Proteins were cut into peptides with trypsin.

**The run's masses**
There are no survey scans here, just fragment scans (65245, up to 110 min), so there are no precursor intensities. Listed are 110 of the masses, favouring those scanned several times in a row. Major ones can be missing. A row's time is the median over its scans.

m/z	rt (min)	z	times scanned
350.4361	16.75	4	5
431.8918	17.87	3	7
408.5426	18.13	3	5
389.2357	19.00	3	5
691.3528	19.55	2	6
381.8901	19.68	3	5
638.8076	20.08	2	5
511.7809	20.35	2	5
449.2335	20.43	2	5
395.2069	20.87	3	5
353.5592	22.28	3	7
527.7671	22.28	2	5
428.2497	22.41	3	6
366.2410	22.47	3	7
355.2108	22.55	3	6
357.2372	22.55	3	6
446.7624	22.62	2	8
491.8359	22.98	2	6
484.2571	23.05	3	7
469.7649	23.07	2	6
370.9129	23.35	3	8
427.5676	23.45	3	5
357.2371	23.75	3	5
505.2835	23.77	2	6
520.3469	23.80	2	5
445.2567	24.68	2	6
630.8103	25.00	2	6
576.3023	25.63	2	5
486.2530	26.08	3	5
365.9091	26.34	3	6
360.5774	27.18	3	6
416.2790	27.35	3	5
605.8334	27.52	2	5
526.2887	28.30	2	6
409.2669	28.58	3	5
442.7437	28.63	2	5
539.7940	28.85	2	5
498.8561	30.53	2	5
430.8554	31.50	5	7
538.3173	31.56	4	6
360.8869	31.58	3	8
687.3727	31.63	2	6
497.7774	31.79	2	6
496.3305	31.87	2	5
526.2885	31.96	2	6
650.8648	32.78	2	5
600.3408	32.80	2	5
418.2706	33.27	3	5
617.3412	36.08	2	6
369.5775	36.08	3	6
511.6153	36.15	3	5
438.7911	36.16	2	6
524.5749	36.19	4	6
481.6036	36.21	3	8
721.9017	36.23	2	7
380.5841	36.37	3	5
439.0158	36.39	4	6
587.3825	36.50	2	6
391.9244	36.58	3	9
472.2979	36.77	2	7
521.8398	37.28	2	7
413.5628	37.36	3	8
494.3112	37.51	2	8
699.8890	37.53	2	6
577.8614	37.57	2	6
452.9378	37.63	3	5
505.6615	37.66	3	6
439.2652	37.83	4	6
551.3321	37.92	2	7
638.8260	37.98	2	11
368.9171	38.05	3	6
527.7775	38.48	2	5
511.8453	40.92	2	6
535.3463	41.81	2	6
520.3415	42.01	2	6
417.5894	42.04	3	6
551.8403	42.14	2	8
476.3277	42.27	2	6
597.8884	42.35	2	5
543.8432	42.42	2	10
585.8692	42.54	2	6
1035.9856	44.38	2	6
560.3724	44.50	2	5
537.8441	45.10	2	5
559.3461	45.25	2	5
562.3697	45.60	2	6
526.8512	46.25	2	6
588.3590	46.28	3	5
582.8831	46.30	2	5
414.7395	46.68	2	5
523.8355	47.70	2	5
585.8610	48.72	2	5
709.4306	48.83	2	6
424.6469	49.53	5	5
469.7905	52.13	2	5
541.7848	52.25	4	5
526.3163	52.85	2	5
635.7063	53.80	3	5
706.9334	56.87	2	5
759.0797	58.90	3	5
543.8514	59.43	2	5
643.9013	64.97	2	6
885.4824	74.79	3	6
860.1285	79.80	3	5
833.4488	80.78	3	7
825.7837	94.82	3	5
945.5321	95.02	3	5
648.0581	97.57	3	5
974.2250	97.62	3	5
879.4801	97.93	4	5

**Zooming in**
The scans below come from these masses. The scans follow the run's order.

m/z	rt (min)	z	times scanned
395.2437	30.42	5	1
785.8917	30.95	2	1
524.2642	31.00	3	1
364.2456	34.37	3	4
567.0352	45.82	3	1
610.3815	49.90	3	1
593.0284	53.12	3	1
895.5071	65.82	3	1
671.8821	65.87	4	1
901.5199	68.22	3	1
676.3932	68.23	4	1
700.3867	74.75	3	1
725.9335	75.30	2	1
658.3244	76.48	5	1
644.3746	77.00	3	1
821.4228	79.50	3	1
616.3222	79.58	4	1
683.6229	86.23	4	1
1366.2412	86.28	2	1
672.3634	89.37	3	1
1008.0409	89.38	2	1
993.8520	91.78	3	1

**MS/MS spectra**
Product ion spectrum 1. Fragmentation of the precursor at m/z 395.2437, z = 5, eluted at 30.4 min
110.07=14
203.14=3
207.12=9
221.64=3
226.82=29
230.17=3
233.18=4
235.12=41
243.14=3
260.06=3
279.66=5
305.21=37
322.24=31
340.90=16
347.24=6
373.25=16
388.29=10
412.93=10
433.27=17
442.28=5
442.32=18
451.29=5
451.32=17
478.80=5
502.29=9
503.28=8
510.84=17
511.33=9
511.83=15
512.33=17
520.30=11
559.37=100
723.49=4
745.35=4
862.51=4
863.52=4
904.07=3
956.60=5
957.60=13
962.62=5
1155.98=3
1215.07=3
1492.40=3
Peak labels: imm(H) 110.07, internal PH-28 207.12, internal PH 235.12, intact tag 305.21, y3^3 340.90, y4^3 373.25, b1 433.27, y2^2 442.32, y6^3 451.29, y1 451.32, b2-18 502.29, b2-17 503.28, y3^2 510.84, b2 520.30, y4^2 559.37
Suggested sequence: (tmtpro)-QSTPHPHK(tmtpro)K(tmtpro) - secure

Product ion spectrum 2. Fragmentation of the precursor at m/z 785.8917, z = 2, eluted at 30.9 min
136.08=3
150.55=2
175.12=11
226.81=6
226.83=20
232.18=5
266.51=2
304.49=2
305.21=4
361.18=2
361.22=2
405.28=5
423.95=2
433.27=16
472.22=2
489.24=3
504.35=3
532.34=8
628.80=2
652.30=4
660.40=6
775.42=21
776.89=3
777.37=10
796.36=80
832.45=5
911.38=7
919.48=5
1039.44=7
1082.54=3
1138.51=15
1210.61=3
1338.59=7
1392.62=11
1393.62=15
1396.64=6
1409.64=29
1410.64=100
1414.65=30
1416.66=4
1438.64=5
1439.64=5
Peak labels: imm(Y) 136.08, y1 175.12, intact tag 305.21, y3 361.18, a1 405.28, b1 433.27, y4-17 472.22, y4 489.24, a2 504.35, b2 532.34, y5 652.30, b3 660.40, b4 775.42, p-18^2 776.89, p-17^2 777.37, y7 796.36, b5 832.45, y8 911.38, b6 919.48, y9 1039.44, b7 1082.54, y10 1138.51
Suggested sequence: (tmtpro)-QVQDGSYQGER - secure

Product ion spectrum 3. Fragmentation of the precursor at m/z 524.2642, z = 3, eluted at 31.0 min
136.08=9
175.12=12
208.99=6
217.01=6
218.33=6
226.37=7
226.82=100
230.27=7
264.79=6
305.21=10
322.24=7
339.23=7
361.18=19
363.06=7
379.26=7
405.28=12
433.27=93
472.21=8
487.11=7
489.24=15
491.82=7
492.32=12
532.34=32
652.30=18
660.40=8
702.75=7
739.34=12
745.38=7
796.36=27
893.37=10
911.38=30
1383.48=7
The same neutral mass as scan 2, in a different charge state and at about the same time. Shared peaks include scan 2's b2, b3, y1, y3, y4, y5, y7 and y8.
Peak labels: imm(Y) 136.08, y1 175.12, intact tag 305.21, y3 361.18, a1 405.28, b1 433.27, y4-17 472.21, y4 489.24, b2 532.34, y5 652.30, b3 660.40, y6 739.34, y7 796.36, y8-18 893.37, y8 911.38
Suggested sequence: (tmtpro)-QVQDGSYQGER - secure

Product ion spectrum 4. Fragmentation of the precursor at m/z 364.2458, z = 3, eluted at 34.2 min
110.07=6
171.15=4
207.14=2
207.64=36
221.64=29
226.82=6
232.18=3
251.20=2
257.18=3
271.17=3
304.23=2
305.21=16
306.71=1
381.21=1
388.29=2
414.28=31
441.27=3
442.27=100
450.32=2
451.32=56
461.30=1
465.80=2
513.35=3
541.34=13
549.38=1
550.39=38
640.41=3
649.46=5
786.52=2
Peak labels: -
Suggested sequence: none found

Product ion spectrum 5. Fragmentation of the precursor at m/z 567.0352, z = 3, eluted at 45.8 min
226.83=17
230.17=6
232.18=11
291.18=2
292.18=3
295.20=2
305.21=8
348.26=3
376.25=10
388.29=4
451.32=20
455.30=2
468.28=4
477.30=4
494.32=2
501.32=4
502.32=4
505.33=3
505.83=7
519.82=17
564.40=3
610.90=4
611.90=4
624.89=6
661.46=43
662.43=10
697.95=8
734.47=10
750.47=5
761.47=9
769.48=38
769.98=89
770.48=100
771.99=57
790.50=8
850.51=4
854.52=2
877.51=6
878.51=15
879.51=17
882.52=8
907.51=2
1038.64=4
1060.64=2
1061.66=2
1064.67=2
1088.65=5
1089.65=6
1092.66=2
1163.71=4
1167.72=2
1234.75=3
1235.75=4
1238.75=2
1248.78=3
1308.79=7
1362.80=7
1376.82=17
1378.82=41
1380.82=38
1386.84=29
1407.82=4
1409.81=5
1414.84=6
Peak labels: intact tag 305.21, a1 348.26, b1 376.25, y1 451.32, b3^2 455.30, b2 477.30, b4^2 519.82, y2 564.40, y5^2 611.90, b6^2 624.89, y3 661.46, y6^2 662.43, y4 790.50, b4 1038.64, b6 1248.78
Suggested sequence: (tmtpro)-ATK(tmtpro)EPIK(tmtpro) - secure

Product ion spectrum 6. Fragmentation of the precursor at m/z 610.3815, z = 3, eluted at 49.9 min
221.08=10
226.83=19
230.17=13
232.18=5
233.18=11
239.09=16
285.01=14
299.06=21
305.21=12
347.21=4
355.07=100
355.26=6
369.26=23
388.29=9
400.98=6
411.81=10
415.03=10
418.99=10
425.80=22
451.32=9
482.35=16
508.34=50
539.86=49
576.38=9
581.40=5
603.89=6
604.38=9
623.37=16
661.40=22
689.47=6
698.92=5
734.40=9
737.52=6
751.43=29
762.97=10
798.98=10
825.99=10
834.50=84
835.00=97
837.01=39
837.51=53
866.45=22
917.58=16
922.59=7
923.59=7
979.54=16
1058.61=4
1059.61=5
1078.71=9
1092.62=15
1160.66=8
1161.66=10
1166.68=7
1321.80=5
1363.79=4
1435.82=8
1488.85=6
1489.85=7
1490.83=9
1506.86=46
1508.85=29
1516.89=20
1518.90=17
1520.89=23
Peak labels: intact tag 305.21, b1^2 369.26, b2^2 425.80, y1 451.32, b3^2 482.35, y2 508.34, b4^2 539.86, b5^2 603.89, p-18^3 604.38, y3 623.37, b6^2 661.40, y4-17 734.40, b1 737.52, y4 751.43, y5 866.45, y6 979.54, b4 1078.71, y7 1092.62, b6 1321.80
Suggested sequence: (tmtpro)-K(tmtpro)IIDQDGK(tmtpro) - secure

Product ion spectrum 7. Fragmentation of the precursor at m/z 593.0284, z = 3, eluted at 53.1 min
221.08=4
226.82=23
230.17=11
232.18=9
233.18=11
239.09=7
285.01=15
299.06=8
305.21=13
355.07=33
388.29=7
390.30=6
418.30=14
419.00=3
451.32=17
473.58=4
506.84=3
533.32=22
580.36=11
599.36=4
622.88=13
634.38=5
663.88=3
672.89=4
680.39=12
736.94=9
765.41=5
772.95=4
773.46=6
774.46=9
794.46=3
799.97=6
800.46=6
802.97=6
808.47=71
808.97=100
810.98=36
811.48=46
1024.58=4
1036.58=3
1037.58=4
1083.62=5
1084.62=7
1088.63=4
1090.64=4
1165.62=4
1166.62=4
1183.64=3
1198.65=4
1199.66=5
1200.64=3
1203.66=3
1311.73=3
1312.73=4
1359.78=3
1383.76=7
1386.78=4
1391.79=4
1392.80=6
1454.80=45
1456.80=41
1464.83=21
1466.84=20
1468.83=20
Peak labels: intact tag 305.21, a1 390.30, b1 418.30, y1 451.32, y3^2 506.84, b2 533.32, y2 580.36, b5^2 599.36, y5^2 622.88, b3 634.38, b6^2 663.88, y6^2 680.39, b4 765.41, y6 1359.78
Suggested sequence: (tmtpro)-IDTMK(tmtpro)EK(tmtpro) - probable

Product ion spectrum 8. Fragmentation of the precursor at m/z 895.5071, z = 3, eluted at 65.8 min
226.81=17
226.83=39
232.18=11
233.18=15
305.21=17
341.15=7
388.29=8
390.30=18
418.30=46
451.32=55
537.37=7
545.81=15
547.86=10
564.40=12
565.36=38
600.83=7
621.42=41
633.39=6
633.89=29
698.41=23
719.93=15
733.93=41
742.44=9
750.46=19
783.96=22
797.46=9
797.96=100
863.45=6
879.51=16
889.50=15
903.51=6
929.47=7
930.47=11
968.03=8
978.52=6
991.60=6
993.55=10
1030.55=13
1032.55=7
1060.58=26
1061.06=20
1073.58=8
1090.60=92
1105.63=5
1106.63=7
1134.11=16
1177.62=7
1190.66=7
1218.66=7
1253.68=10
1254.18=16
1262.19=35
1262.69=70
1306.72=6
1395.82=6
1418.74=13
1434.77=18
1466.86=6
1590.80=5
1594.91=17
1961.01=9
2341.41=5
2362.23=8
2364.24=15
Peak labels: intact tag 305.21, internal PNE 341.15, a1 390.30, b1 418.30, y1 451.32, a2 537.37, y7^2 545.81, b4^2 547.86, y2 564.40, b2 565.36, y8-18^2 600.83, y3 621.42, b6^2 633.89, b7^2 698.41, b8^2 733.93, y4 750.46, b9^2 797.96, y5 879.51, p-18^3 889.50, b11^2 903.51, b12^2 968.03, y6 993.55, b13^2 1032.55, y14^2 1060.58, b14^2 1061.06, y7-17 1073.58, y7 1090.60, y15^2 1134.11, y8 1218.66, b7 1395.82, y10 1418.74, b8 1466.86, y12 1590.80, b9 1594.91
Suggested sequence: (tmtpro)-IFPK(tmtpro)GDEAQPNEEGLK(tmtpro) - secure

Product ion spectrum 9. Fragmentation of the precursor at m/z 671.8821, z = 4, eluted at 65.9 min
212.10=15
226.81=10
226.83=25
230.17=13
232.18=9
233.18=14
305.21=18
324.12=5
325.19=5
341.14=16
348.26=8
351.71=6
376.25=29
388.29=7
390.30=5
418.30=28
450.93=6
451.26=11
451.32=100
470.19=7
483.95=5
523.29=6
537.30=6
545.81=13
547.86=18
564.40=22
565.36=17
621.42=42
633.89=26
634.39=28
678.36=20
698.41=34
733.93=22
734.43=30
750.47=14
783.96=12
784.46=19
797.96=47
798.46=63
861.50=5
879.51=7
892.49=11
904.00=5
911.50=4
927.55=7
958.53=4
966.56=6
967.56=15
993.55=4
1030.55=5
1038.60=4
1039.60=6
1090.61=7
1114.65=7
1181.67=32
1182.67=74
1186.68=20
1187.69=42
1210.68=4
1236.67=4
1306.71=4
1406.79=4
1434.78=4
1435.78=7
Same neutral mass as scan 8, in a different charge state and at about the same time. The peaks in common include that scan's y1, y2, y3, y4, y5, y6, y7 and y7^2.
Peak labels: intact tag 305.21, internal PNE 341.14, a1 390.30, b1 418.30, y1 451.32, internal PNEE 470.19, y7^2 545.81, b4^2 547.86, y2 564.40, b2 565.36, y3 621.42, b6^2 633.89, b6^2 isotope 634.39, b7^2 698.41, b8^2 733.93, b8^2 isotope 734.43, y4 750.47, b9^2 797.96, b9^2 isotope 798.46, y5-18 861.50, y5 879.51, y6 993.55, y7 1090.61
Suggested sequence: (tmtpro)-IFPK(tmtpro)GDEAQPNEEGLK(tmtpro) - secure

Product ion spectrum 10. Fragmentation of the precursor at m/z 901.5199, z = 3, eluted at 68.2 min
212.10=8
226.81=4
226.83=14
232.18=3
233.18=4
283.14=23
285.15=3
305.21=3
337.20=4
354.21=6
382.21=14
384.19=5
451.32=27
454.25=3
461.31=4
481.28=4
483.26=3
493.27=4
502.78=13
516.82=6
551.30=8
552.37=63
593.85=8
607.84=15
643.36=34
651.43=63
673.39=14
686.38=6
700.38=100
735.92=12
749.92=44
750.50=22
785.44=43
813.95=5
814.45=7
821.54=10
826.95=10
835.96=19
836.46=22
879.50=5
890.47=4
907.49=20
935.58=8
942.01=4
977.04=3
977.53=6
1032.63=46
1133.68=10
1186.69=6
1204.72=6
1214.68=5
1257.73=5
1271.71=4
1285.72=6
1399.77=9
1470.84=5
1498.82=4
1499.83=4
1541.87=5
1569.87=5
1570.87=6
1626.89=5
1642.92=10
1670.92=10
Peak labels: internal PN 212.10, internal PNA 283.14, internal ANV 285.15, intact tag 305.21, b3^2 337.20, internal PNAV 382.21, internal ATPN 384.19, y1 451.32, b5^2 454.25, b1 461.31, internal PNAVV 481.28, internal PPLAN 493.27, b6^2 502.78, y7^2 516.82, b7^2 551.30, y2 552.37, b8^2 607.84, b9^2 643.36, y3 651.43, b3 673.39, b10^2 700.38, b11^2 749.92, y4 750.50, b12^2 785.44, y5 821.54, b13-18^2 826.95, b13^2 835.96, b4 836.46, a5 879.50, b5-17 890.47, b5 907.49, y6 935.58, y7 1032.63, y8 1133.68, a8 1186.69, y9 1204.72, b8 1214.68, a9 1257.73, b9 1285.72, b10 1399.77, a11 1470.84, b11 1498.82, b11 isotope 1499.83, a12 1541.87, b12 1569.87, b12 isotope 1570.87, a13 1642.92, b13 1670.92
Suggested sequence: (tmtpro)-RPDYAPPLANVATPNAVVTK(tmtpro) - secure

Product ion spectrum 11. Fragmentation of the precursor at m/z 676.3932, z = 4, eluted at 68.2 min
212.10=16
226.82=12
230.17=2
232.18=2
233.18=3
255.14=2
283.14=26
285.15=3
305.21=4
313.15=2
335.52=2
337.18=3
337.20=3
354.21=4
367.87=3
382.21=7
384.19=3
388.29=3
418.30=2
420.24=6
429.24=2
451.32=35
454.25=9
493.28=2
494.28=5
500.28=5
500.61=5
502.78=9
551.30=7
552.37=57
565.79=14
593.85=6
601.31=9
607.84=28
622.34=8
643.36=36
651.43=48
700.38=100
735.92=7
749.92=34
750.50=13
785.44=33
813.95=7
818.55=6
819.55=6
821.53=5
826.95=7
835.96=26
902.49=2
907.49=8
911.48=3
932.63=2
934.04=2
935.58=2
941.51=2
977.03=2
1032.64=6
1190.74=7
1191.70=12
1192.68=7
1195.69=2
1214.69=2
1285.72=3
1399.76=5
The same neutral mass as scan 10, at another charge and at about the same time. Shared peaks include that scan's b13^2, y1, y2, y3, y4, y5, y6 and y7.
Peak labels: internal PN 212.10, internal PNA 283.14, internal ANV 285.15, intact tag 305.21, internal TPN 313.15, b3^2 337.20, internal PNAV 382.21, internal ATPN 384.19, y1 451.32, b5^2 454.25, internal PPLAN 493.28, b6^2 502.78, b7^2 551.30, y2 552.37, b8^2 607.84, b9^2 643.36, y3 651.43, b10^2 700.38, b11^2 749.92, y4 750.50, b12^2 785.44, y5 821.53, b13-18^2 826.95, b13^2 835.96, b5 907.49, y6 935.58, b15^2 941.51, b16^2 977.03, y7 1032.64, b8 1214.69, b9 1285.72, b10 1399.76
Suggested sequence: (tmtpro)-RPDYAPPLANVATPNAVVTK(tmtpro) - secure

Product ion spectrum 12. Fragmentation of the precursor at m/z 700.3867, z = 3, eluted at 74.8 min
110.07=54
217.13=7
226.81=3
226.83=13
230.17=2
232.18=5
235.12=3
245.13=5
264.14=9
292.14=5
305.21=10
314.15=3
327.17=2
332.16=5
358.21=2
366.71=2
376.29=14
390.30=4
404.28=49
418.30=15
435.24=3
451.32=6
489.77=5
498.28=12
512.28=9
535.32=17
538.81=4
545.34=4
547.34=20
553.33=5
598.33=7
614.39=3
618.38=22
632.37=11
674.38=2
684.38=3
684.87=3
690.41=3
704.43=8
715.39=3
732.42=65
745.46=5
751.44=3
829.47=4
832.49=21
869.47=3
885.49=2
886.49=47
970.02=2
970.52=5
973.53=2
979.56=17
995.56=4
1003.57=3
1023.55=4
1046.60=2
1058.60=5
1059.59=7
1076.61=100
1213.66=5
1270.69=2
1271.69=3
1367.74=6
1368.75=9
Peak labels: imm(H) 110.07, internal PF-28 217.13, internal HP 235.12, internal PF 245.13, internal PGH 292.14, intact tag 305.21, internal PFS-18 314.15, internal PFS 332.16, y3-17 358.21, a1 390.30, b1 418.30, b7^2 512.28, y10^2 538.81, y5 545.34, b2 547.34, y11-18^2 598.33, b3 618.38, y6 632.37, y13^2 684.38, y13^2 isotope 684.87, a4 704.43, b4-17 715.39, b4 732.42, y7 745.46, b5 829.47, y8 832.49, b6-17 869.47, b6 886.49, y9 979.56, a7 995.56, b7 1023.55, y10-18 1058.60, y10-17 1059.59, y10 1076.61, y11 1213.66, y12 1270.69, y12 isotope 1271.69, y13 1367.74, y13 isotope 1368.75
Suggested sequence: (tmtpro)-IEANPGHPFSISGLSIR - secure

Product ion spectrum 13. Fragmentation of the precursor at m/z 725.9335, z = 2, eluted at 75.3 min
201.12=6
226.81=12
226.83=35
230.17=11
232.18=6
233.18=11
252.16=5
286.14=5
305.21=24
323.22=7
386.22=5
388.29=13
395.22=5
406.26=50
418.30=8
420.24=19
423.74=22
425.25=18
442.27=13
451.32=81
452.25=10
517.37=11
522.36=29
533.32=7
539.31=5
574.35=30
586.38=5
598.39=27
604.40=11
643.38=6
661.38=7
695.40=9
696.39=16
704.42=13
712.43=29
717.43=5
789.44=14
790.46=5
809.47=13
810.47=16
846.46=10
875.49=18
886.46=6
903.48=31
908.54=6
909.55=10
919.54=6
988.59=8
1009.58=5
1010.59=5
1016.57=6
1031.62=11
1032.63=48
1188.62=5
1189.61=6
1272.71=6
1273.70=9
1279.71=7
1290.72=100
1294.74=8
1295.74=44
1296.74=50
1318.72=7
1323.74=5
Peak labels: intact tag 305.21, b1 420.24, y4-17 425.25, y4 442.27, b2 533.32, b3 696.39, p-17^2 717.43, b4 809.47, b5 908.54, b6 1009.58, b6 isotope 1010.59, y9 1031.62
Suggested sequence: (tmtpro)-DLYLVTPGIR - probable

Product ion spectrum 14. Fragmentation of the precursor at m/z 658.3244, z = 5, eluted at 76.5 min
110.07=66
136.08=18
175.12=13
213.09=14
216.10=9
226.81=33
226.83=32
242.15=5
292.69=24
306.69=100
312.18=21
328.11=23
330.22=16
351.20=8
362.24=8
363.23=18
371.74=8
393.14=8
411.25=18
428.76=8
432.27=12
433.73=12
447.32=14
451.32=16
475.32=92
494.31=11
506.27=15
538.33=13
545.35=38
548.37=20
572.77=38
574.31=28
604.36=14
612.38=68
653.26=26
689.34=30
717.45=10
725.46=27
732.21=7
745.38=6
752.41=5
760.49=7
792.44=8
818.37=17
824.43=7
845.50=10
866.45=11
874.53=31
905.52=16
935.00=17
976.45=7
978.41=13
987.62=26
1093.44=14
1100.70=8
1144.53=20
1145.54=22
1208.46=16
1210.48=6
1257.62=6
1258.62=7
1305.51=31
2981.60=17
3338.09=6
Peak labels: imm(H) 110.07, imm(Y) 136.08, y1 175.12, internal PD 213.09, b3^2 306.69, y2 312.18, internal PDD 328.11, b1 362.24, b4^2 363.23, internal NYD 393.14, y3 411.25, a2 447.32, b2 475.32, internal PAVTH 506.27, b8-18^2 538.33, y4 574.31, b3 612.38, y10^2 653.26, y5 689.34, b4 725.46, internal PDDC(cam)ED 732.21, y6 818.37, b14^2 935.00, y7 978.41, y8 1093.44, y9 1208.46, y10 1305.51
Suggested sequence: (tmtpro)-GLHIPAVTHVFNYDLPDDC(cam)EDYVHR with an M+1 precursor - secure

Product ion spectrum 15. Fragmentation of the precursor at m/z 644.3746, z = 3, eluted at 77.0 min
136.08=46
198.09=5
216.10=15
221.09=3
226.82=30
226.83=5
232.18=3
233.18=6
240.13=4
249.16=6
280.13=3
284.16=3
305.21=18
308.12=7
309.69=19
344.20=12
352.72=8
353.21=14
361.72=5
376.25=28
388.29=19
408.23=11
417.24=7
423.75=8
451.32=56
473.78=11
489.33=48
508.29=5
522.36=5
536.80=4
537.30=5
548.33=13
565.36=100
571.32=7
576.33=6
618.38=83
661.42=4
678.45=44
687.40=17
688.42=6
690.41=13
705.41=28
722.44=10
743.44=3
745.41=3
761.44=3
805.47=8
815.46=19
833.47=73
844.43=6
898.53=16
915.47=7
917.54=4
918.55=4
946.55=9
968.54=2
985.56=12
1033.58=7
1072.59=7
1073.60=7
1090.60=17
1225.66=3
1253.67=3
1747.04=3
Peak labels: imm(Y) 136.08, internal SQ-18 198.09, internal SQ 216.10, internal GY 221.09, intact tag 305.21, internal SGY 308.12, b1 376.25, y1 451.32, b2 489.33, y2-17 548.33, y2 565.36, b3 618.38, y3-17 661.42, y3 678.45, b4-18 687.40, b4 705.41, a5 805.47, b5-18 815.46, b5 833.47, y5 898.53, a6 918.55, b6 946.55, y6-17 968.54, y6 985.56, b7 1033.58, b8-18 1072.59, b8-18 isotope 1073.60, b8 1090.60, b9 1253.67
Suggested sequence: (tmtpro)-ALESQLSGYLNK(tmtpro) - secure

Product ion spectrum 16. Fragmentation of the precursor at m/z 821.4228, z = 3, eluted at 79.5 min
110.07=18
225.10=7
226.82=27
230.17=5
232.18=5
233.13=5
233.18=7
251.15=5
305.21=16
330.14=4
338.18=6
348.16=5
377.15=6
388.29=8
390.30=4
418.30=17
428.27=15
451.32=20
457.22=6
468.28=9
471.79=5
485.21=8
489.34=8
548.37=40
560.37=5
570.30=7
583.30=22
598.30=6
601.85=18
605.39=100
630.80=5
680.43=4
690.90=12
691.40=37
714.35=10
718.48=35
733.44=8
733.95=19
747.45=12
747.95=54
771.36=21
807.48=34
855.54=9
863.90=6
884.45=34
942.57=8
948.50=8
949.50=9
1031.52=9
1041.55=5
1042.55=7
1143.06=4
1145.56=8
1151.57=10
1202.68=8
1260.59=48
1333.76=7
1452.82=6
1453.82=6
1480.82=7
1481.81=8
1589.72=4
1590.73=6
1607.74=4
Peak labels: imm(H) 110.07, internal SH 225.10, internal HL 251.15, intact tag 305.21, internal PYS-18 330.14, internal SHL 338.18, internal PYS 348.16, internal FND 377.15, y5^2 428.27, y1 451.32, b1 468.28, y6^2 471.79, internal PYSH 485.21, y2 548.37, b2 583.30, internal PYSHL 598.30, y8^2 601.85, y3 605.39, b3 714.35, y4 718.48, b4 771.36, y5 855.54, b12-18^2 863.90, b5 884.45, y6 942.57, b6 1031.52, b7 1145.56, y8 1202.68, b8 1260.59, b11-18 1589.72, b11-18 isotope 1590.73, b11 1607.74
Suggested sequence: (tmtpro)-YDMGLFNDPYSHLGPK(tmtpro) - secure

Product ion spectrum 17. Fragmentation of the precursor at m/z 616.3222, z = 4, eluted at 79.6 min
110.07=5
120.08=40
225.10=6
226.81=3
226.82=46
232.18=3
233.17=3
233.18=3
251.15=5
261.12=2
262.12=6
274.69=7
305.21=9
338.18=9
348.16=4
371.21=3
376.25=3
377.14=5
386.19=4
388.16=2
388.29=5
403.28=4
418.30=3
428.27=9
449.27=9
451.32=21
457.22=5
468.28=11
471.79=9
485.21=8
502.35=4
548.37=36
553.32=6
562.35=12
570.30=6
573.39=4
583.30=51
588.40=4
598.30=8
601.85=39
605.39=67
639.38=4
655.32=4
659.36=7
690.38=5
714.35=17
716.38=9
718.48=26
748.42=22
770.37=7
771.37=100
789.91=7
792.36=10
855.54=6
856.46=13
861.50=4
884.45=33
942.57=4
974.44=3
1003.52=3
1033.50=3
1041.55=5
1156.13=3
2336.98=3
Same neutral mass as scan 16, in a different charge state and at about the same time. The peaks in common include scan 16's y2, y3, y4, y5, y5^2, y6, y6^2 and y8^2.
Peak labels: imm(H) 110.07, imm(F) 120.08, internal SH 225.10, internal HL 251.15, internal PY 261.12, internal FN 262.12, y2^2 274.69, intact tag 305.21, internal SHL 338.18, internal PYS 348.16, internal FND 377.14, internal YSH 388.16, y5^2 428.27, y1 451.32, b1 468.28, y6^2 471.79, internal PYSH 485.21, y2 548.37, y7^2 553.32, b2 583.30, internal PYSHL 598.30, y8^2 601.85, y3 605.39, internal PYSHLG 655.32, y9^2 659.36, b3 714.35, y10^2 716.38, y4 718.48, b4 771.37, y11^2 789.91, y5 855.54, a5 856.46, b5 884.45, y6 942.57
Suggested sequence: (tmtpro)-YDMGLFNDPYSHLGPK(tmtpro) - secure

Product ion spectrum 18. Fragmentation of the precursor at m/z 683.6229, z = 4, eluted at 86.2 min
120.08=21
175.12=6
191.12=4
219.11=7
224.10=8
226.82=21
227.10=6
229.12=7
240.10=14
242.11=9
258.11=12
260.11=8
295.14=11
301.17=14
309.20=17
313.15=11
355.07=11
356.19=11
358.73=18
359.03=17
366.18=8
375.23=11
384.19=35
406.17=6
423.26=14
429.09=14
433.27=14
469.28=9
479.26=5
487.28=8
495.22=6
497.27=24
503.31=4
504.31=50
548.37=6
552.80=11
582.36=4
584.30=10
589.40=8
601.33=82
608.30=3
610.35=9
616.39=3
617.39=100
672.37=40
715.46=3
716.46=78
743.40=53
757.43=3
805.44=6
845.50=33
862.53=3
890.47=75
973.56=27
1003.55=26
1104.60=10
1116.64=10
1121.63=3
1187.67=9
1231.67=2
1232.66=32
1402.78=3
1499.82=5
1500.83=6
Peak labels: imm(F) 120.08, y1 175.12, internal FA-28 191.12, internal FA 219.11, internal PGS-18 224.10, internal PE 227.10, internal VE 229.12, internal EQ-18 240.10, internal PGS 242.11, internal EQ 258.11, internal QM 260.11, y5^2 301.17, internal PGSA 313.15, y3 375.23, internal PGSAA 384.19, b1 433.27, b2-17 487.28, internal PGSAAL 497.27, b2 504.31, y5-17 584.30, a3 589.40, y5 601.33, b3 617.39, y6 672.37, b4 716.46, y7 743.40, y16-18^2 805.44, b5 845.50, y8 890.47, b6 973.56, y9 1003.55, b7 1104.60, y10 1116.64, y11 1187.67, b8 1232.66, y14 1402.78, y15 1499.82, y15 isotope 1500.83
Suggested sequence: (tmtpro)-QALVEQMQPGSAALIFAAPEVTR - secure

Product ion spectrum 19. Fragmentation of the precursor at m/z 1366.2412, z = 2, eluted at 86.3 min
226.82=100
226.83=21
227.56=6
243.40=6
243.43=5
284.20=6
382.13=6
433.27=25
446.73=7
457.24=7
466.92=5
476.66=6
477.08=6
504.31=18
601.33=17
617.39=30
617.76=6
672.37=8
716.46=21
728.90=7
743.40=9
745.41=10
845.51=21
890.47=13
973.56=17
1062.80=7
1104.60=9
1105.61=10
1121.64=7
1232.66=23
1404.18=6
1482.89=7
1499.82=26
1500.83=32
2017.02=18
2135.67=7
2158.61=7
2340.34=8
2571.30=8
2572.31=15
Same neutral mass as scan 18, in a different charge state and at about the same time. The peaks in common include that scan's b6, b7, b8, y5, y6, y7, y8 and y15.
Peak labels: internal ALV 284.20, b1 433.27, b2 504.31, y5 601.33, b3 617.39, y6 672.37, b4 716.46, y7 743.40, b5 845.51, y8 890.47, b6 973.56, b7 1104.60, b8 1232.66, y15 1499.82, y15 isotope 1500.83
Suggested sequence: (tmtpro)-QALVEQMQPGSAALIFAAPEVTR - secure

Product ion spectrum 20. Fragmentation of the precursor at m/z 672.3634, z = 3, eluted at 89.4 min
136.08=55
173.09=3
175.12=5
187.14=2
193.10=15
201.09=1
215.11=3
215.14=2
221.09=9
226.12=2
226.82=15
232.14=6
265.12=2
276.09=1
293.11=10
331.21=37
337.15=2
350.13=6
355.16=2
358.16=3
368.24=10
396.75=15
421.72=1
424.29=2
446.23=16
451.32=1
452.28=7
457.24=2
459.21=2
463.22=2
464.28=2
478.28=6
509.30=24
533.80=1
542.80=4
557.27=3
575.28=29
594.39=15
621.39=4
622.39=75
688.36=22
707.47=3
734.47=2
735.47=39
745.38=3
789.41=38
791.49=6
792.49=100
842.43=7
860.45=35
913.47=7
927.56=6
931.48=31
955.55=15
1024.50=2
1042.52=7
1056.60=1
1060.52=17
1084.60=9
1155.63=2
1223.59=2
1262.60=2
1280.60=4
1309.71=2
Peak labels: imm(Y) 136.08, internal AT 173.09, y1 175.12, internal TL-28 187.14, internal GY-28 193.10, internal EA 201.09, y2-17 215.11, internal TL 215.14, internal GY 221.09, y2 232.14, internal YE-28 265.12, internal YE 293.11, y3 331.21, internal GYE 350.13, internal LED 358.16, y8-18^2 421.72, a1 424.29, y4 446.23, b1 452.28, y9-18^2 457.24, internal TLED 459.21, internal LGYE 463.22, b2 509.30, y5-18 557.27, y5 575.28, a3 594.39, b3 622.39, y6 688.36, a4 707.47, b4 735.47, y14-17^2 745.38, y7 789.41, b5 792.49, y8-18 842.43, y8 860.45, y9-18 913.47, a6 927.56, y9 931.48, b6 955.55, y10-18 1042.52, a7 1056.60, y10 1060.52, b7 1084.60, b8 1155.63, y11 1223.59, y12-18 1262.60, y12 1280.60, b10-18 1309.71
Suggested sequence: (tmtpro)-FGLLGYEAATLEDVGR - secure

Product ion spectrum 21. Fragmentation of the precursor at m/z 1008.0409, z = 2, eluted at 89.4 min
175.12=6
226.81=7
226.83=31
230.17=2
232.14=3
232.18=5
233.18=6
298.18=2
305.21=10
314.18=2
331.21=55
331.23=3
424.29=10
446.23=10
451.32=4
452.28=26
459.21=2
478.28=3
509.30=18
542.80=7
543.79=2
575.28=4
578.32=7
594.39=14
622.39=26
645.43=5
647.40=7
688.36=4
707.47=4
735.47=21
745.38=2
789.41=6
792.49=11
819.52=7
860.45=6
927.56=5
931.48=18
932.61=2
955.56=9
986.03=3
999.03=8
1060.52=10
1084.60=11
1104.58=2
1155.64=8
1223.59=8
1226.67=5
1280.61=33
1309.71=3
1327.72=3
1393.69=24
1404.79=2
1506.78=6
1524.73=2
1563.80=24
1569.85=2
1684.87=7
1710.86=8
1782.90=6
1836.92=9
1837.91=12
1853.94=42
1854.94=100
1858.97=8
The same neutral mass as scan 20, at another charge and at about the same time. The peaks in common include scan 20's y5, y6, y7, y8, y9, y10, y11 and y12.
Peak labels: y1 175.12, y2 232.14, intact tag 305.21, y3-17 314.18, y3 331.21, a1 424.29, y4 446.23, b1 452.28, internal TLED 459.21, b2 509.30, y5 575.28, a3 594.39, b3 622.39, y6 688.36, a4 707.47, b4 735.47, y14-17^2 745.38, y7 789.41, b5 792.49, y8 860.45, a6 927.56, y9 931.48, b6 955.56, p-18^2 999.03, y10 1060.52, b7 1084.60, b8 1155.64, y11 1223.59, b9 1226.67, y12 1280.61, b10-18 1309.71, b10 1327.72, y13 1393.69, y14 1506.78, y15 1563.80, b12 1569.85, b13 1684.87
Suggested sequence: (tmtpro)-FGLLGYEAATLEDVGR - secure

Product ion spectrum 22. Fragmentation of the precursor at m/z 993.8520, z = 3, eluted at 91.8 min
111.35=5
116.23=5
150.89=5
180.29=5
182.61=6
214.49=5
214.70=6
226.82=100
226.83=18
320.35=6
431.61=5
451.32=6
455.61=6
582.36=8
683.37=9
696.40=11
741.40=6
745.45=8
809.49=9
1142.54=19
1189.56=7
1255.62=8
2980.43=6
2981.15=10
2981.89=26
Peak labels: y1 451.32, y2 582.36, b4 683.37, y3 696.40, y4 809.49, b8 1142.54, b9 1255.62
Suggested sequence: (tmtpro)-AGYSWSGEIPSGLDGFELLNMK(tmtpro) - probable

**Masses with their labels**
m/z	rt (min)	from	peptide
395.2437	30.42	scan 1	(tmtpro)-QSTPHPHK(tmtpro)K(tmtpro)
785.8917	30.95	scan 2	(tmtpro)-QVQDGSYQGER
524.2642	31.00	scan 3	(tmtpro)-QVQDGSYQGER
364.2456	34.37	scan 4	unknown
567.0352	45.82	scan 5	(tmtpro)-ATK(tmtpro)EPIK(tmtpro)
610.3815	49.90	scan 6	(tmtpro)-K(tmtpro)IIDQDGK(tmtpro)
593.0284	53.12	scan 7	(tmtpro)-IDTMK(tmtpro)EK(tmtpro)
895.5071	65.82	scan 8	(tmtpro)-IFPK(tmtpro)GDEAQPNEEGLK(tmtpro)
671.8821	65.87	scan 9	(tmtpro)-IFPK(tmtpro)GDEAQPNEEGLK(tmtpro)
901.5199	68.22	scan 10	(tmtpro)-RPDYAPPLANVATPNAVVTK(tmtpro)
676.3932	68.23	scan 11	(tmtpro)-RPDYAPPLANVATPNAVVTK(tmtpro)
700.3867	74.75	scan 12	(tmtpro)-IEANPGHPFSISGLSIR
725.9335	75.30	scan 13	(tmtpro)-DLYLVTPGIR
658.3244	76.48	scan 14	(tmtpro)-GLHIPAVTHVFNYDLPDDC(cam)EDYVHR with an M+1 precursor
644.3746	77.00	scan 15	(tmtpro)-ALESQLSGYLNK(tmtpro)
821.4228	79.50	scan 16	(tmtpro)-YDMGLFNDPYSHLGPK(tmtpro)
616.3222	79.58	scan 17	(tmtpro)-YDMGLFNDPYSHLGPK(tmtpro)
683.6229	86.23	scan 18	(tmtpro)-QALVEQMQPGSAALIFAAPEVTR
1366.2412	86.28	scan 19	(tmtpro)-QALVEQMQPGSAALIFAAPEVTR
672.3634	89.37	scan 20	(tmtpro)-FGLLGYEAATLEDVGR
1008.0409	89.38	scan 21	(tmtpro)-FGLLGYEAATLEDVGR
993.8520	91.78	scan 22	(tmtpro)-AGYSWSGEIPSGLDGFELLNMK(tmtpro)